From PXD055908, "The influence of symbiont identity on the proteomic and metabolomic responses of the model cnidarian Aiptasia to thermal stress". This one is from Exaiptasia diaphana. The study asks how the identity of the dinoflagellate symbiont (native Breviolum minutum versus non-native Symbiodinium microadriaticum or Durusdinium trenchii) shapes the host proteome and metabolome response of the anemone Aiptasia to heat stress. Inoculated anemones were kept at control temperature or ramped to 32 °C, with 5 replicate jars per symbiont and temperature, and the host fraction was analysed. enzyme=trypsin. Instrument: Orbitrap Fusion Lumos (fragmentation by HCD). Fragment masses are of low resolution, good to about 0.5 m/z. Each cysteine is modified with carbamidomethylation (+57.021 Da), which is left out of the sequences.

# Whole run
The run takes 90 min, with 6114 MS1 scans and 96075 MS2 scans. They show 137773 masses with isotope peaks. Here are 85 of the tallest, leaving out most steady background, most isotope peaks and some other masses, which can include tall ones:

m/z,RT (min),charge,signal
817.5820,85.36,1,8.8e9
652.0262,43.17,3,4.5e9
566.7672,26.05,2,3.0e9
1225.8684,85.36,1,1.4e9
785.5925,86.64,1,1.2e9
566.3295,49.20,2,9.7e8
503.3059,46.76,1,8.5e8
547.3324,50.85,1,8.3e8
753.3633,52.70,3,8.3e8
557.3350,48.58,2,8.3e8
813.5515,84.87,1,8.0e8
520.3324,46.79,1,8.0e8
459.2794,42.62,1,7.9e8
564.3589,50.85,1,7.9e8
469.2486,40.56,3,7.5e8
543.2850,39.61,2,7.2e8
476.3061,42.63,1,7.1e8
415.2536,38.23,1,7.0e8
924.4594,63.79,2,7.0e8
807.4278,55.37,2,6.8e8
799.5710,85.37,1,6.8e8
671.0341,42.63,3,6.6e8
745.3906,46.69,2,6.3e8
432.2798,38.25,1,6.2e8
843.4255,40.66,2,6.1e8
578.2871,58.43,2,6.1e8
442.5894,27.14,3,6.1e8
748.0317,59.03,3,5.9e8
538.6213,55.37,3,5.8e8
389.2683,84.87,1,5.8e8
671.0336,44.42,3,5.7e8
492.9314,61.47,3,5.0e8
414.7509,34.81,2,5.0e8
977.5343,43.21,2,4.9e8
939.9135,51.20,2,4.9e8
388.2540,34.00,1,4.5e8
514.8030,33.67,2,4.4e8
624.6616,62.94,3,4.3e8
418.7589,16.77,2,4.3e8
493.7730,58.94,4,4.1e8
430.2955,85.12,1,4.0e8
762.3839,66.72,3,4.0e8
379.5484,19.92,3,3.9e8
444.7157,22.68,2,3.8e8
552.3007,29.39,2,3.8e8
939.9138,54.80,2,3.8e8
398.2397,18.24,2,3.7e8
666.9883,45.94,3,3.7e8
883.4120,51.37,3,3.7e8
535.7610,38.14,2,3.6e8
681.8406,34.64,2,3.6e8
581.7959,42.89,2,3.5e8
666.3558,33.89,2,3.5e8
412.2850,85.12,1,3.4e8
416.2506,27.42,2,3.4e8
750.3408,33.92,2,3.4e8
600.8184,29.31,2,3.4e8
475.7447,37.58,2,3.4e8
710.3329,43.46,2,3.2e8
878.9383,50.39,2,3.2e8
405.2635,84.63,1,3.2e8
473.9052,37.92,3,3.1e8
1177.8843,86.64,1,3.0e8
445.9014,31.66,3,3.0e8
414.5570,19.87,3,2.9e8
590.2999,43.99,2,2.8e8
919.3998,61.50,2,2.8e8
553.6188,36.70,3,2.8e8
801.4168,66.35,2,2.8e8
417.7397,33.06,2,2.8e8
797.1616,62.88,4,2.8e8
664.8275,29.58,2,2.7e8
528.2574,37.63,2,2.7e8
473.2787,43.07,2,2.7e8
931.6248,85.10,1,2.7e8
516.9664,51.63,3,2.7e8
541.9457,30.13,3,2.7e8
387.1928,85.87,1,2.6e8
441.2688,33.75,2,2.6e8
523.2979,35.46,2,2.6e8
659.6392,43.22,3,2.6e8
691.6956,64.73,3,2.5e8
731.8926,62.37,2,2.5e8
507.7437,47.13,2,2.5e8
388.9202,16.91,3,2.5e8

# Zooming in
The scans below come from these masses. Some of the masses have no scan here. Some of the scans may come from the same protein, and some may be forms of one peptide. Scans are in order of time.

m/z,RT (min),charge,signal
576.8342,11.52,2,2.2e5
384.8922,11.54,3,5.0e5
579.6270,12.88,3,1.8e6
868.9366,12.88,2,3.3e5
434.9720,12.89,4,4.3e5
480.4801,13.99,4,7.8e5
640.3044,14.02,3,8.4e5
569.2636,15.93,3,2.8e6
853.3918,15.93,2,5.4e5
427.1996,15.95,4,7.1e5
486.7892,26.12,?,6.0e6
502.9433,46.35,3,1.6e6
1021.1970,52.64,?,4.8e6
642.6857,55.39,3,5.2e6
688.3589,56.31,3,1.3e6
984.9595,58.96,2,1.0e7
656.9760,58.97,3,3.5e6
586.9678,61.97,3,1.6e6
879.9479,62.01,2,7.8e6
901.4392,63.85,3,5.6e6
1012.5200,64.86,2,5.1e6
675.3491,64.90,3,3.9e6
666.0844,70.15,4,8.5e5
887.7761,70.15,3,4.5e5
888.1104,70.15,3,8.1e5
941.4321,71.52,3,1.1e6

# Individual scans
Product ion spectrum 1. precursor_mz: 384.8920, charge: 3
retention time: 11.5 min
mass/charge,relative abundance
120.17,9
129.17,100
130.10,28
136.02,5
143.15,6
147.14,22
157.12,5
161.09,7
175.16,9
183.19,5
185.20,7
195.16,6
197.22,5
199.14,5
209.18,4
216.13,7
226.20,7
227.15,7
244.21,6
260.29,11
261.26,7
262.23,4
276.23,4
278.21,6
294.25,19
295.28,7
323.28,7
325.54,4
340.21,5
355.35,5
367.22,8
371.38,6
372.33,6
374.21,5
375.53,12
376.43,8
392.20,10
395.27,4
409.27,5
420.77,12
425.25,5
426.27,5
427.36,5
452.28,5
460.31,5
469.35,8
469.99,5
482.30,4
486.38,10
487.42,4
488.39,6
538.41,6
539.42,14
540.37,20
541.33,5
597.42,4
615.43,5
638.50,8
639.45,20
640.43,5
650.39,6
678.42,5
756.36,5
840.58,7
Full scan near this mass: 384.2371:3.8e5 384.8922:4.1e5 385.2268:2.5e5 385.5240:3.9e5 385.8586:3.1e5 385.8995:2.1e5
Annotated peaks:
129.17 → y1-H2O
147.14 → y1
199.14 → b2-NH3
216.13 → b2
260.29 → y2
420.77 → y7²⁺
469.35 → y8²⁺ or y4-NH3
486.38 → y4
487.42 → y4 M+1
538.41 → b5
615.43 → y5
840.58 → y7
Best match: SKPPKEPEIK
Confidence: 99%
Not ruled out: none found
From: PLAT domain-containing protein (A0A913YSR0)

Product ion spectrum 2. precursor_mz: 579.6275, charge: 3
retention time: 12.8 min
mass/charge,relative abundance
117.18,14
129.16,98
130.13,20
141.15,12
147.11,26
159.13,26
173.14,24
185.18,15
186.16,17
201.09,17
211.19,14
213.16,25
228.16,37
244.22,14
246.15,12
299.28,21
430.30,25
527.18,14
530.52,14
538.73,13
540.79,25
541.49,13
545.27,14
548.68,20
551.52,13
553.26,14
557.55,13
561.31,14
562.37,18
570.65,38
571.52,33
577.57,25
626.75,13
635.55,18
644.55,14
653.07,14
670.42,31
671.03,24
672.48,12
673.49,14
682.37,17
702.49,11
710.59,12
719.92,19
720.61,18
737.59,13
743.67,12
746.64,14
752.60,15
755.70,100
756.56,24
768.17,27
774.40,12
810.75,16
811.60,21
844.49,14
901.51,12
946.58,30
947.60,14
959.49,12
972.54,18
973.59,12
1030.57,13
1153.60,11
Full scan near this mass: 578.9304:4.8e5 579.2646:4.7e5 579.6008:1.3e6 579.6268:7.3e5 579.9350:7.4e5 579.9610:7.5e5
Annotated peaks:
211.19 → b2-NH3
228.16 → b2
299.28 → b3
430.30 → y4
548.68 → y10²⁺
577.57 → y11²⁺
626.75 → y12²⁺
670.42 → y13²⁺
672.48 → y6
719.92 → y14²⁺
755.70 → y15²⁺
844.49 → y8
959.49 → y9
1153.60 → y11
Best match: VQAVSVGHDGDNKPGTR
Confidence: 99%
Not ruled out: none found
From: PLAT domain-containing protein (A0A913YSR0)

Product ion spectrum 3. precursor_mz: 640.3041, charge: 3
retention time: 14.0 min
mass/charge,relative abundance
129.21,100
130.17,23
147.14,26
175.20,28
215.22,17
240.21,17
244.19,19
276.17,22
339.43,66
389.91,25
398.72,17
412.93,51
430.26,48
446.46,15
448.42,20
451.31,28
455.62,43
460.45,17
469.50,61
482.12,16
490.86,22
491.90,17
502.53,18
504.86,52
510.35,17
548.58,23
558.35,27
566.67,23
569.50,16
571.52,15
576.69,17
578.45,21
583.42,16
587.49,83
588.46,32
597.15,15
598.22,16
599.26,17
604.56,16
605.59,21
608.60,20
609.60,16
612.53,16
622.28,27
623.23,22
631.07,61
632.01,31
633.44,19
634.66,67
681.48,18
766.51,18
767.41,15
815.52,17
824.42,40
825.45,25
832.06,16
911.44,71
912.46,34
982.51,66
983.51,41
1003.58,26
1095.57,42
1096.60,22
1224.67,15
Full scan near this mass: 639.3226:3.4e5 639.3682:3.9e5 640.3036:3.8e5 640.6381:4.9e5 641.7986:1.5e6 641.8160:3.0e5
Annotated peaks:
175.20 → y1
412.93 → b7²⁺ or y7²⁺
430.26 → b4
451.31 → y3
460.45 → b8-H2O²⁺
469.50 → b8²⁺
504.86 → b9²⁺
548.58 → b10²⁺ or y10²⁺
558.35 → b5
569.50 → y15³⁺
634.66 → prec-H2O³⁺
681.48 → y12²⁺
767.41 → y6
824.42 → y7 or b7
911.44 → y8
912.46 → y8 M+1
982.51 → y9
983.51 → y9 M+1
1095.57 → y10 or b10
1224.67 → y11
Best match: GRTDKHELASGSNDFER
Confidence: 99%
Not ruled out: none found
From: Sushi, von Willebrand factor type A, EGF and pentraxin domain-containing protein 1-like (A0A913XCR5)

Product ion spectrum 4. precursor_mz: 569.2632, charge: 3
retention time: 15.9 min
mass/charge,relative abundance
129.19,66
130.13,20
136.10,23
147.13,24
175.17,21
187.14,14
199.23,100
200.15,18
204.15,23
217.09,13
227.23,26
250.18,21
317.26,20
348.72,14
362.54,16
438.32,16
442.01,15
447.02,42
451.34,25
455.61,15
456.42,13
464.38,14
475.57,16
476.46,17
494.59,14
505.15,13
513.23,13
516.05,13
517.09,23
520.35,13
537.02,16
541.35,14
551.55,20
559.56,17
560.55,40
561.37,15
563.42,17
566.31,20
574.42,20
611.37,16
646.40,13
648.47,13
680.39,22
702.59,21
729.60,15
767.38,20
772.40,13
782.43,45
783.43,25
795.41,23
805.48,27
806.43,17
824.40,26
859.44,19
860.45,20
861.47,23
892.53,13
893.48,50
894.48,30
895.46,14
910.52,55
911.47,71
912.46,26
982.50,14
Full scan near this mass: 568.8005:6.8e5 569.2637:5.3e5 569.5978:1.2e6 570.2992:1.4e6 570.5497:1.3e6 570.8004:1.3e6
Against scan 3, this peptide measures about 213.12 Da lighter. Shared peaks include scan 3's y1, y3, y6, y8 and y9. Shifted by that mass: that scan's b4 to 217.09 (b2 here).
Annotated peaks:
175.17 → y1
199.23 → b2-H2O
217.09 → b2
317.26 → a3
442.01 → b8²⁺
451.34 → y3
563.42 → prec-H2O³⁺
566.31 → y4
611.37 → b5
680.39 → y5
767.38 → y6
795.41 → b7
824.40 → y7
911.47 → y8
912.46 → y8 M+1
982.50 → y9
Best match: TDKHELASGSNDFER
Confidence: 99%
Not ruled out: none found
From: Sushi, von Willebrand factor type A, EGF and pentraxin domain-containing protein 1-like (A0A913XCR5)

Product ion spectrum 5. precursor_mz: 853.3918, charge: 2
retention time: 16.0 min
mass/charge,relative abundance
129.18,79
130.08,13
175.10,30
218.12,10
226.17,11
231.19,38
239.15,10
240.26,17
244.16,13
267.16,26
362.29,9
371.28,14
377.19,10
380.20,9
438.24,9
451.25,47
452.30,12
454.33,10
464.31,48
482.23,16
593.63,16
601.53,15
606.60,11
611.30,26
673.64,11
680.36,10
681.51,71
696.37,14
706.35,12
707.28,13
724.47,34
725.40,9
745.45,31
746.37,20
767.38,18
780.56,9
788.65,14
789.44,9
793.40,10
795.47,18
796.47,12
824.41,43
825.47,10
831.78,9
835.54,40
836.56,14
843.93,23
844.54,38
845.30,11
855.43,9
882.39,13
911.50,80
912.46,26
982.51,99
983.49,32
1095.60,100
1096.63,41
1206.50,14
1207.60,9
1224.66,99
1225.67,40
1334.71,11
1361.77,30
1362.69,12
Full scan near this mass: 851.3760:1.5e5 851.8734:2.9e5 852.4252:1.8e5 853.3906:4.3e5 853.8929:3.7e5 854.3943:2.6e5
The same neutral mass as scan 4, in a different charge state and at about the same time. Shared peaks include that scan's b7, y1, y3, y5, y6, y7, y8 and y9.
Annotated peaks:
175.10 → y1
451.25 → y3
452.30 → y3 M+1
454.33 → a4
464.31 → b4-H2O
482.23 → b4
611.30 → b5
680.36 → y5
681.51 → y12²⁺
696.37 → a6
706.35 → b6-H2O
724.47 → b6
725.40 → b6 M+1
745.45 → y13²⁺
767.38 → y6
795.47 → b7
824.41 → y7
825.47 → y7 M+1
844.54 → prec-H2O²⁺
882.39 → b8
911.50 → y8
912.46 → y8 M+1
982.51 → y9
983.49 → y9 M+1
1095.60 → y10
1096.63 → y10 M+1
1224.66 → y11
1225.67 → y11 M+1
1361.77 → y12
1362.69 → y12 M+1
Best match: TDKHELASGSNDFER
Confidence: 99%
Not ruled out: none found
From: Sushi, von Willebrand factor type A, EGF and pentraxin domain-containing protein 1-like (A0A913XCR5)

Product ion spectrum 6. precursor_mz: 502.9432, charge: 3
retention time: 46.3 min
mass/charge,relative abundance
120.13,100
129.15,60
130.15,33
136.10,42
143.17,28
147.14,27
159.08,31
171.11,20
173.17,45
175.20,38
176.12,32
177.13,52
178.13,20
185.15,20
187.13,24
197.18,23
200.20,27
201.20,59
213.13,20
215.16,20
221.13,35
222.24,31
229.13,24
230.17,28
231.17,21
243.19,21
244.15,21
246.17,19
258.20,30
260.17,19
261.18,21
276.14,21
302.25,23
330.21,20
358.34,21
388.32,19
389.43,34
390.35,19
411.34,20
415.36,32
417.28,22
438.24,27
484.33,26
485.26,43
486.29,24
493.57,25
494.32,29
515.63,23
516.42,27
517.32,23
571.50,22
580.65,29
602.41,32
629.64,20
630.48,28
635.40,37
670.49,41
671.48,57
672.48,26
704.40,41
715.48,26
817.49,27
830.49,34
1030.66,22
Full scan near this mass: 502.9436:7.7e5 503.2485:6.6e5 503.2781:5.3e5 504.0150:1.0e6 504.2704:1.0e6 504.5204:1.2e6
Annotated peaks:
120.13 → immonium F
175.20 → y1
221.13 → a2
330.21 → b3-H2O or b6-H2O²⁺
358.34 → y6²⁺
417.28 → y3
580.65 → y10²⁺
602.41 → y5
715.48 → y6
830.49 → y7
1030.66 → y9
Best match: FTVETVDIGKIER
Confidence: 99%
Not ruled out: none found
From: PLAT domain-containing protein (A0A913YSR0)

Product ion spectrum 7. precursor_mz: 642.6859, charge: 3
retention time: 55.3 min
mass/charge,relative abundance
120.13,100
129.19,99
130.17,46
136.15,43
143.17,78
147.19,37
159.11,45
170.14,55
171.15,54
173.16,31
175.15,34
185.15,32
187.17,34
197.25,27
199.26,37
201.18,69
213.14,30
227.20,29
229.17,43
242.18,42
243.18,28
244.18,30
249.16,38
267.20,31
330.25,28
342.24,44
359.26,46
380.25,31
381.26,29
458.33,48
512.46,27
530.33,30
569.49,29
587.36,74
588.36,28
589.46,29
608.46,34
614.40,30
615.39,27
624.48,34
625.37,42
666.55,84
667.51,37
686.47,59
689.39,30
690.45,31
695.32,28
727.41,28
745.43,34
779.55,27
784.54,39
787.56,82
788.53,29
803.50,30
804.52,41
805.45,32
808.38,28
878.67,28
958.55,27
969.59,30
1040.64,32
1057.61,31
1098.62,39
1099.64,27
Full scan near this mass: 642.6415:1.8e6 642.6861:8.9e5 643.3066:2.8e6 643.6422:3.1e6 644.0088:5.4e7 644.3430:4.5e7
Annotated peaks:
143.17 → a2
159.11 → immonium W
175.15 → y1
242.18 → b3
244.18 → y2-H2O
359.26 → y3
458.33 → y4
587.36 → y5
588.36 → y5 M+1
686.47 → y6
784.54 → b15²⁺
787.56 → y7
788.53 → y7 M+1
878.67 → y16²⁺
1040.64 → b10
Best match: GLAAGWKLDQVTVEVPSR
Confidence: 99%
Not ruled out: none found
From: PLAT domain-containing protein (A0A913YSR0)

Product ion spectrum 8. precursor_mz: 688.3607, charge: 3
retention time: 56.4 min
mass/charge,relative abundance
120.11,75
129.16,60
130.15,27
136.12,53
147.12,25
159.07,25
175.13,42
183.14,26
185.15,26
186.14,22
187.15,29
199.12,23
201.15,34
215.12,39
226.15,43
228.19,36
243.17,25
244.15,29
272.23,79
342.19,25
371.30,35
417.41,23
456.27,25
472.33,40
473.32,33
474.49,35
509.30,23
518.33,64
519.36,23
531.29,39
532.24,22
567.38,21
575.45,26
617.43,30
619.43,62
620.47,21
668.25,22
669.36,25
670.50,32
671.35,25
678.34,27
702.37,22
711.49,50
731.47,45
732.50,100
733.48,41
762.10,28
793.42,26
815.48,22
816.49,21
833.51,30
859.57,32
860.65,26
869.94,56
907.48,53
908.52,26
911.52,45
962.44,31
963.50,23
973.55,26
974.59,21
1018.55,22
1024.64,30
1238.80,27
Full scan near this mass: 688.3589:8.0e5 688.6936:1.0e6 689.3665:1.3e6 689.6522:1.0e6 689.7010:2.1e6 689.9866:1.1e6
Annotated peaks:
120.11 → immonium F
129.16 → a1
175.13 → y1
272.23 → y2
371.30 → y3
417.41 → b7²⁺
472.33 → b4
518.33 → y4
519.36 → y4 M+1
617.43 → y5
619.43 → b5
620.47 → b5 M+1
731.47 → y6
732.50 → b6
733.48 → b6 M+1
815.48 → b7-H2O
833.51 → b7
859.57 → y7
962.44 → b8
963.50 → b8 M+1
973.55 → y8
Best match: RLSDFITEQNQNVFVPR
Confidence: 99%
Not ruled out: none found
From: Ras modification protein ERF4 (A0A913X336)

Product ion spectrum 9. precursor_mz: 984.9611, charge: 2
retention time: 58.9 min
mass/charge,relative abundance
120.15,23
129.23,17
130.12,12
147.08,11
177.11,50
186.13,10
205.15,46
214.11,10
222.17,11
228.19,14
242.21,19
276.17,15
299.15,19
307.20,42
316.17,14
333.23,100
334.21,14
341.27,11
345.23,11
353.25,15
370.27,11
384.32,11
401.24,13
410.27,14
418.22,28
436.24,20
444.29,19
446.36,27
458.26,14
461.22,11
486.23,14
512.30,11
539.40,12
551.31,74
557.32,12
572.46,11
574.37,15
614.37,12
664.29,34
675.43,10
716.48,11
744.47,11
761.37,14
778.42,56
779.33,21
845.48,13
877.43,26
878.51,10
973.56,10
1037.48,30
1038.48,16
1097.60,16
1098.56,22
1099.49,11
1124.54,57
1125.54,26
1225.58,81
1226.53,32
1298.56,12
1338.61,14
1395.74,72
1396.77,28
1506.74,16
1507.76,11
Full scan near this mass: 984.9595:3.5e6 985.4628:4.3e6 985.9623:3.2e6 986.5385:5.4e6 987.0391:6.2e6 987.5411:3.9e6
Annotated peaks:
120.15 → immonium F
129.23 → y1-H2O
147.08 → y1
177.11 → a2
205.15 → b2
307.20 → y2
316.17 → b3-NH3
333.23 → b3
418.22 → y3-H2O or a4
436.24 → y3
446.36 → b4
551.31 → y4
557.32 → b5-NH3
574.37 → b5
614.37 → b6-NH3
664.29 → y5
716.48 → a7
744.47 → b7
761.37 → y6-NH3
778.42 → y6
779.33 → y6 M+1
845.48 → b8
877.43 → y7
878.51 → y7 M+1
1037.48 → y8
1038.48 → y8 M+1
1124.54 → y9
1125.54 → y9 M+1
1225.58 → y10
1226.53 → y10 M+1
1338.61 → y11
1395.74 → y12
1396.77 → y12 M+1
1506.74 → y13-NH3
1507.76 → y13-NH3 M+1
Best match: GFQLQGLTSCVNIDECK
Confidence: 99%
Not ruled out: none found
From: Sushi, von Willebrand factor type A, EGF and pentraxin domain-containing protein 1-like (A0A913XCR5)

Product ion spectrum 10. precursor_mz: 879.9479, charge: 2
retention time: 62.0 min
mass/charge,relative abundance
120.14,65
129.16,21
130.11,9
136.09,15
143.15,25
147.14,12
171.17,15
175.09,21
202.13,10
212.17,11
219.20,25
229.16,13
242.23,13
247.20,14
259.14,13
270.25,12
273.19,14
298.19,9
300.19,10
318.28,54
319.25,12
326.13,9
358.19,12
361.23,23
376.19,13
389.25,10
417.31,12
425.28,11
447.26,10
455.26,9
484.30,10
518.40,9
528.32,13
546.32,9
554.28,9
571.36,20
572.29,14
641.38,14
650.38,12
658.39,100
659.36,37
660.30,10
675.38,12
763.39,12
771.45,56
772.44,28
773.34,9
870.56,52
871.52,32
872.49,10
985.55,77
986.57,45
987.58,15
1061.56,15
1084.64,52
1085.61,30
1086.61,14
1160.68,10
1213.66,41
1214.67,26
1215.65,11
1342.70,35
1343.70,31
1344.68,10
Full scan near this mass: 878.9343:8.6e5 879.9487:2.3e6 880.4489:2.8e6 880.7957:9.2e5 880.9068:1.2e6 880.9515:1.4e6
Annotated peaks:
120.14 → immonium F
143.15 → a2
171.17 → b2
175.09 → y1
300.19 → b3-H2O
318.28 → b3
361.23 → y3
389.25 → a4
417.31 → b4
518.40 → a5
528.32 → b5-H2O
546.32 → b5
641.38 → y6-NH3
658.39 → y6
659.36 → y6 M+1
675.38 → b6
771.45 → y7
772.44 → y7 M+1
870.56 → y8
985.55 → y9
986.57 → y9 M+1
1084.64 → y10
1085.61 → y10 M+1
1213.66 → y11
1214.67 → y11 M+1
1342.70 → y12
1343.70 → y12 M+1
Best match: GIFVEEVDVLPAEGER
Confidence: 99%
Not ruled out: none found
From: PLAT domain-containing protein (A0A913YSR0)

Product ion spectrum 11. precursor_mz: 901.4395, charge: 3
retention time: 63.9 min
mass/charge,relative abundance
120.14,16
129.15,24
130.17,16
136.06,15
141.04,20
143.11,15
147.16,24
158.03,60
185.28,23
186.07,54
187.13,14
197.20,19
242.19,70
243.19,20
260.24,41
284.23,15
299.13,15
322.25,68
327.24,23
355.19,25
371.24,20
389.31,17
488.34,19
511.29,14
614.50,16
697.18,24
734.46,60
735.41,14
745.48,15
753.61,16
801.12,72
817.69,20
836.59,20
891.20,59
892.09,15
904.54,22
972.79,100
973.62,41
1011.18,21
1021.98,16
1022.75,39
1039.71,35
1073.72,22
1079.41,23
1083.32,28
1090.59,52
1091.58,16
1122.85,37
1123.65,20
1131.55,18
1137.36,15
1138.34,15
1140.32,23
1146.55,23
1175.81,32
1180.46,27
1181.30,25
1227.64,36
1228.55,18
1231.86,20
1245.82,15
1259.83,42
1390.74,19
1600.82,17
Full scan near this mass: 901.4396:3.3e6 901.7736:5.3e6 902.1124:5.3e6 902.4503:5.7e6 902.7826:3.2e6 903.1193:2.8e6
Annotated peaks:
120.14 → immonium F
129.15 → y1-H2O
136.06 → immonium Y
147.16 → y1
158.03 → a2
186.07 → b2
242.19 → y2-H2O
260.24 → y2
327.24 → b4-NH3
371.24 → y3-H2O
389.31 → y3
488.34 → y4
614.50 → y12-H2O²⁺
697.18 → y13²⁺
745.48 → y7
753.61 → y14²⁺
817.69 → y15²⁺
891.20 → y16²⁺
904.54 → b9-H2O
972.79 → y17²⁺
1021.98 → y18²⁺
1073.72 → y10
1079.41 → y19²⁺
1122.85 → y20²⁺
1180.46 → y21²⁺ or b11-NH3
1245.82 → y12
Best match: NAGTDSNVYFQIFGDRGDTGVVELK
Confidence: 99%
Not ruled out: none found
From: PLAT domain-containing protein (A0A913YSR0)

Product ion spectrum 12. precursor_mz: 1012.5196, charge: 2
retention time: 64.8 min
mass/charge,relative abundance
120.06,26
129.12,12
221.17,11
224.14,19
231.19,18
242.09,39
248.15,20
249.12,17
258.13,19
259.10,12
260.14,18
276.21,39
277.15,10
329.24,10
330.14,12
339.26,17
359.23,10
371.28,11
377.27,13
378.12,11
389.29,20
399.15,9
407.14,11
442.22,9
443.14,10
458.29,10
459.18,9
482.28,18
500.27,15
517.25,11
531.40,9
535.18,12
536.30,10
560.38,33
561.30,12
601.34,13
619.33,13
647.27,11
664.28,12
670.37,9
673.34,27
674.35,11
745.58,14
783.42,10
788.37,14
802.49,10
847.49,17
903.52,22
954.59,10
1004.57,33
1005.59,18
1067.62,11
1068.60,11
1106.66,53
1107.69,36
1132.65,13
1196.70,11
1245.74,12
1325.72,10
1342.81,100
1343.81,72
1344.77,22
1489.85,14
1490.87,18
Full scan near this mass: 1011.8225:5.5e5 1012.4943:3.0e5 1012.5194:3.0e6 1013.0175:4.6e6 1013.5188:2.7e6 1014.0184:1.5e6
Annotated peaks:
120.06 → immonium F
129.12 → y1-H2O
242.09 → b3-H2O
260.14 → b3
276.21 → y2
371.28 → y3-H2O
389.29 → y3
407.14 → b4
517.25 → b5-H2O
535.18 → b5
560.38 → y5
561.30 → y5 M+1
664.28 → b6-H2O
673.34 → y6
674.35 → y6 M+1
745.58 → y13²⁺
802.49 → y7
903.52 → y8
1004.57 → y9
1005.59 → y9 M+1
1132.65 → y10
1245.74 → y11
1325.72 → y12-NH3
1342.81 → y12
1343.81 → y12 M+1
1489.85 → y13
Best match: GTTFQFPLQTTELGNLEK
Confidence: 99%
Not ruled out: none found
From: PLAT domain-containing protein (A0A913YSR0)

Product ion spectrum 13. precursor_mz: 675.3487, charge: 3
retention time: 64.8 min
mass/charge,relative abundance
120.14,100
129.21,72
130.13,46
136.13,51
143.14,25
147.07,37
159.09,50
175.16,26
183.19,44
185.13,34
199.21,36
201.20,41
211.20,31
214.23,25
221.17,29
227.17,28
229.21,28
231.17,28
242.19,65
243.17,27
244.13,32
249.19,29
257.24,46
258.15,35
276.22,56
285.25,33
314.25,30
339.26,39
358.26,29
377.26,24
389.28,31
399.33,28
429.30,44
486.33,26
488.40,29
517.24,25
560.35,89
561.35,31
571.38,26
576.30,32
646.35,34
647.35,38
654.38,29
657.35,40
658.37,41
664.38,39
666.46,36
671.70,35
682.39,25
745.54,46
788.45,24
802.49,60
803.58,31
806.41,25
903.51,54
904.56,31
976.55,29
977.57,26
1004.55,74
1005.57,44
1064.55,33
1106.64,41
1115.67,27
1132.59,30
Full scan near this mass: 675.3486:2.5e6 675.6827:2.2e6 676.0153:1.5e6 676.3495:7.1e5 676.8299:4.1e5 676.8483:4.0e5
Same neutral mass as scan 12, at another charge and at about the same time. The peaks in common include scan 12's y2, y3, y5, y7, y8, y9, y10 and y13²⁺.
Annotated peaks:
120.14 → immonium F
147.07 → y1
159.09 → b2
242.19 → b3-H2O
276.22 → y2
389.28 → y3
486.33 → y4-NH3
517.24 → b5-H2O
560.35 → y5
654.38 → a6
664.38 → b6-H2O
671.70 → y12²⁺
682.39 → b6
745.54 → y13²⁺
802.49 → y7
803.58 → y7 M+1
903.51 → y8
904.56 → y8 M+1
1004.55 → y9
1005.57 → y9 M+1
1132.59 → y10
Best match: GTTFQFPLQTTELGNLEK
Confidence: 99%
Not ruled out: none found
From: PLAT domain-containing protein (A0A913YSR0)

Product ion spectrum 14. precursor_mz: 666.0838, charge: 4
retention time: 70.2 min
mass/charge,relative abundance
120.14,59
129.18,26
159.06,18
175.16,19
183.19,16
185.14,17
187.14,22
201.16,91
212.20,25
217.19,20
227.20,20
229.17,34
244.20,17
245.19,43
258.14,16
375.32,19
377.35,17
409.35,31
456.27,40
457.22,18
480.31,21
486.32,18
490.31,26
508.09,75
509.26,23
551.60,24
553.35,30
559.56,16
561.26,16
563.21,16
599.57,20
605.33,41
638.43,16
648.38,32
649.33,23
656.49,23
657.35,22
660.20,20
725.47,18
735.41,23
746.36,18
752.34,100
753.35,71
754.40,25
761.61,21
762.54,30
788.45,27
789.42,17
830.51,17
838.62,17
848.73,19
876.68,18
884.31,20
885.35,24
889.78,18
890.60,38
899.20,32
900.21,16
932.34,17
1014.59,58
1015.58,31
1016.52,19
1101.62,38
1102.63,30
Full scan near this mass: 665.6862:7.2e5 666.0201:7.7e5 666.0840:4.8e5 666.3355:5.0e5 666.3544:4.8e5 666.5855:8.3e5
Annotated peaks:
120.14 → immonium F
175.16 → y1
201.16 → a2
229.17 → b2
375.32 → y3
486.32 → b4
490.31 → y4
599.57 → b5
605.33 → y5
746.36 → b6
752.34 → y6
848.73 → b14²⁺
899.20 → b15²⁺
Best match: IDKELFEQTINHINTIFDDAER
Confidence: 99%
Not ruled out: none found
From: Ras modification protein ERF4 (A0A913X336)

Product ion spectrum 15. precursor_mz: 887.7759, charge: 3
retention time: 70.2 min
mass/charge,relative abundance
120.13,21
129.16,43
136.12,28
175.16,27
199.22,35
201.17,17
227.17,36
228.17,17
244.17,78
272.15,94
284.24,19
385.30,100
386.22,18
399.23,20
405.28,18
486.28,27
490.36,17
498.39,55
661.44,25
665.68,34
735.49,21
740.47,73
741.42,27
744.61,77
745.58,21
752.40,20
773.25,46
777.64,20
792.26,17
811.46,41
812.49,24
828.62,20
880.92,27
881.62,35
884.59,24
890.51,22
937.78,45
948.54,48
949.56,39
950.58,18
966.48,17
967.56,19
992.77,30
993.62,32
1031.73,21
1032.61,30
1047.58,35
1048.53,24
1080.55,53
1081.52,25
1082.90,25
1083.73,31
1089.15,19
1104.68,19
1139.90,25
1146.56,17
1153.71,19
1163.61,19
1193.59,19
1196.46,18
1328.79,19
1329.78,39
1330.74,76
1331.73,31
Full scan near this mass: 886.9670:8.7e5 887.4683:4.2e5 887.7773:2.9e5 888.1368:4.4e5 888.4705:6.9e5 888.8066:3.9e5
Same neutral mass as scan 14, in a different charge state and at about the same time. Shared peaks include that scan's b4, y1, y4 and y6.
Annotated peaks:
120.13 → immonium F
175.16 → y1
201.17 → a2
486.28 → b4
490.36 → y4
665.68 → y11²⁺
752.40 → y6
966.48 → y8
1080.55 → y9
1081.52 → y9 M+1
1104.68 → b9
1193.59 → y10
1330.74 → y11
Best match: IDKELFEQTINHINTIFDDAER
Confidence: 90%
Not ruled out: none found
From: Ras modification protein ERF4 (A0A913X336)

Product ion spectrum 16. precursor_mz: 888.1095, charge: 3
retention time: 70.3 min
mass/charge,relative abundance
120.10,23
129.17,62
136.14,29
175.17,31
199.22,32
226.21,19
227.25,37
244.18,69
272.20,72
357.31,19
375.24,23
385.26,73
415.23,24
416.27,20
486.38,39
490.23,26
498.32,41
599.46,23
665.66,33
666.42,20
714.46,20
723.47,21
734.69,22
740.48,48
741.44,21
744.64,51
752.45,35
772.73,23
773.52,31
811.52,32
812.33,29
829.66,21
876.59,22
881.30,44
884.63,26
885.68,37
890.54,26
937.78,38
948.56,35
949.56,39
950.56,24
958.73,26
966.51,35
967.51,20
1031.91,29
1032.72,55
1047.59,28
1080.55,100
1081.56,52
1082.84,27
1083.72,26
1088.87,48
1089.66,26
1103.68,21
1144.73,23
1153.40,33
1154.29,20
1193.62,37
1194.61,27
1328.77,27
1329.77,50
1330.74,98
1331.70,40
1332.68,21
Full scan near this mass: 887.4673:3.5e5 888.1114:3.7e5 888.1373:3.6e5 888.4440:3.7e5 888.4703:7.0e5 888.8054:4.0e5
Annotated peaks:
120.10 → immonium F
175.17 → y1
357.31 → b3
375.24 → y3
486.38 → b4
490.23 → y4
599.46 → b5
752.45 → y6
958.73 → y16²⁺
966.51 → y8
967.51 → y8 M+1
1031.91 → y17²⁺
1080.55 → y9
1081.56 → y9 M+1
1088.87 → y18²⁺
1153.40 → y19²⁺
1193.62 → y10
1194.61 → y10 M+1
1330.74 → y11
Best match: IDKELFEQTINHINTIFDDAER picked at isotope +1
Confidence: 98%
Not ruled out: none found
From: Ras modification protein ERF4 (A0A913X336)

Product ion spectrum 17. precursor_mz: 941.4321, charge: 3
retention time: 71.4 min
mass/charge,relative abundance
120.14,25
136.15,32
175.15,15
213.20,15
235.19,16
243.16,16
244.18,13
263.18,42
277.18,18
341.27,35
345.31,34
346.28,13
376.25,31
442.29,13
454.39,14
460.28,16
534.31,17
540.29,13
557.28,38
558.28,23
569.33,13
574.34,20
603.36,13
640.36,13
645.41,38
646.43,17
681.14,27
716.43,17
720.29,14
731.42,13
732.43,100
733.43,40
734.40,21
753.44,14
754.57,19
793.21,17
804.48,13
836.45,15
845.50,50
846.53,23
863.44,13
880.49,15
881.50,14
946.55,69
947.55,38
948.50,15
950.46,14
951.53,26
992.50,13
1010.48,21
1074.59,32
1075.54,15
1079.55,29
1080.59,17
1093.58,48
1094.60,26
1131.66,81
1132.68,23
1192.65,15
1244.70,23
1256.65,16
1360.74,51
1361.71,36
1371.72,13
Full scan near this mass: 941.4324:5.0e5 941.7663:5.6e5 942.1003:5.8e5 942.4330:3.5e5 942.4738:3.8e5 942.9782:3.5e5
Annotated peaks:
120.14 → immonium F
136.15 → immonium Y
175.15 → y1
345.31 → y3
442.29 → y4-H2O
460.28 → y4
534.31 → b5
557.28 → y5-NH3
574.34 → y5
603.36 → b6-H2O
645.41 → y6
646.43 → y6 M+1
716.43 → b7-H2O
732.43 → y7
733.43 → y7 M+1
845.50 → y8
846.53 → y8 M+1
863.44 → b8-H2O
946.55 → y9
947.55 → y9 M+1
992.50 → b9-H2O
1010.48 → b9
1079.55 → a10
1093.58 → y10
1094.60 → y10 M+1
1256.65 → y11
1371.72 → y12
Best match: SGIM(+15.99)ESIFEPDQTDYFTISANDLGR
Confidence: 99%
Not ruled out: none found
From: PLAT domain-containing protein (A0A913YSR0)

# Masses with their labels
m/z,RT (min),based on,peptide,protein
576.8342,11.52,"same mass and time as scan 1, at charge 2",SKPPKEPEIK,PLAT domain-containing protein (A0A913YSR0)
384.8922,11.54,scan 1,SKPPKEPEIK,PLAT domain-containing protein (A0A913YSR0)
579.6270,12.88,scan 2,VQAVSVGHDGDNKPGTR,PLAT domain-containing protein (A0A913YSR0)
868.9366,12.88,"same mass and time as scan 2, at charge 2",VQAVSVGHDGDNKPGTR,PLAT domain-containing protein (A0A913YSR0)
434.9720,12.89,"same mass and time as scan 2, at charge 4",VQAVSVGHDGDNKPGTR,PLAT domain-containing protein (A0A913YSR0)
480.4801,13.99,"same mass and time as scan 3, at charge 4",GRTDKHELASGSNDFER,"Sushi, von Willebrand factor type A, EGF and pentraxin domain-containing protein 1-like (A0A913XCR5)"
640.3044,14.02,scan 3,GRTDKHELASGSNDFER,"Sushi, von Willebrand factor type A, EGF and pentraxin domain-containing protein 1-like (A0A913XCR5)"
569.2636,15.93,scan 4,TDKHELASGSNDFER,"Sushi, von Willebrand factor type A, EGF and pentraxin domain-containing protein 1-like (A0A913XCR5)"
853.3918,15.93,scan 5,TDKHELASGSNDFER,"Sushi, von Willebrand factor type A, EGF and pentraxin domain-containing protein 1-like (A0A913XCR5)"
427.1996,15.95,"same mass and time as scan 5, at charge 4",TDKHELASGSNDFER,"Sushi, von Willebrand factor type A, EGF and pentraxin domain-containing protein 1-like (A0A913XCR5)"
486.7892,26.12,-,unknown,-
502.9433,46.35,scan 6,FTVETVDIGKIER,PLAT domain-containing protein (A0A913YSR0)
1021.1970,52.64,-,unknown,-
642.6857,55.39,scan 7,GLAAGWKLDQVTVEVPSR,PLAT domain-containing protein (A0A913YSR0)
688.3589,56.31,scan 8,RLSDFITEQNQNVFVPR,Ras modification protein ERF4 (A0A913X336)
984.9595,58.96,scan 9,GFQLQGLTSCVNIDECK,"Sushi, von Willebrand factor type A, EGF and pentraxin domain-containing protein 1-like (A0A913XCR5)"
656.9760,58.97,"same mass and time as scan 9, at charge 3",GFQLQGLTSCVNIDECK,"Sushi, von Willebrand factor type A, EGF and pentraxin domain-containing protein 1-like (A0A913XCR5)"
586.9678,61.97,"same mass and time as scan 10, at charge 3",GIFVEEVDVLPAEGER,PLAT domain-containing protein (A0A913YSR0)
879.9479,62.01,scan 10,GIFVEEVDVLPAEGER,PLAT domain-containing protein (A0A913YSR0)
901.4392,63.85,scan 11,NAGTDSNVYFQIFGDRGDTGVVELK,PLAT domain-containing protein (A0A913YSR0)
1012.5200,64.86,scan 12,GTTFQFPLQTTELGNLEK,PLAT domain-containing protein (A0A913YSR0)
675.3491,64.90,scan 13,GTTFQFPLQTTELGNLEK,PLAT domain-containing protein (A0A913YSR0)
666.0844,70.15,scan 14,IDKELFEQTINHINTIFDDAER,Ras modification protein ERF4 (A0A913X336)
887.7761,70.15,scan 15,IDKELFEQTINHINTIFDDAER,Ras modification protein ERF4 (A0A913X336)
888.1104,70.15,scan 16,IDKELFEQTINHINTIFDDAER picked at isotope +1,Ras modification protein ERF4 (A0A913X336)
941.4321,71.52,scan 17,SGIM(+15.99)ESIFEPDQTDYFTISANDLGR,PLAT domain-containing protein (A0A913YSR0)

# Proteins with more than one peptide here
- Scans 1, 2, 6, 7, 10, 11, 12, 13 and 17: 8 peptides of PLAT domain-containing protein (A0A913YSR0). These scans cover residues 526-538, 551-566, 675-692, 1056-1097, 1154-1178, 1190-1207 and 1537-1546 of its 1876 residues.
- Scans 3, 4, 5 and 9: 3 peptides of Sushi, von Willebrand factor type A, EGF and pentraxin domain-containing protein 1-like (A0A913XCR5). These scans cover residues 50-66 and 213-229 of its 956 residues.
- Scans 8, 14, 15 and 16: 2 peptides of Ras modification protein ERF4 (A0A913X336). These scans cover residues 44-65 and 98-114 of its 140 residues.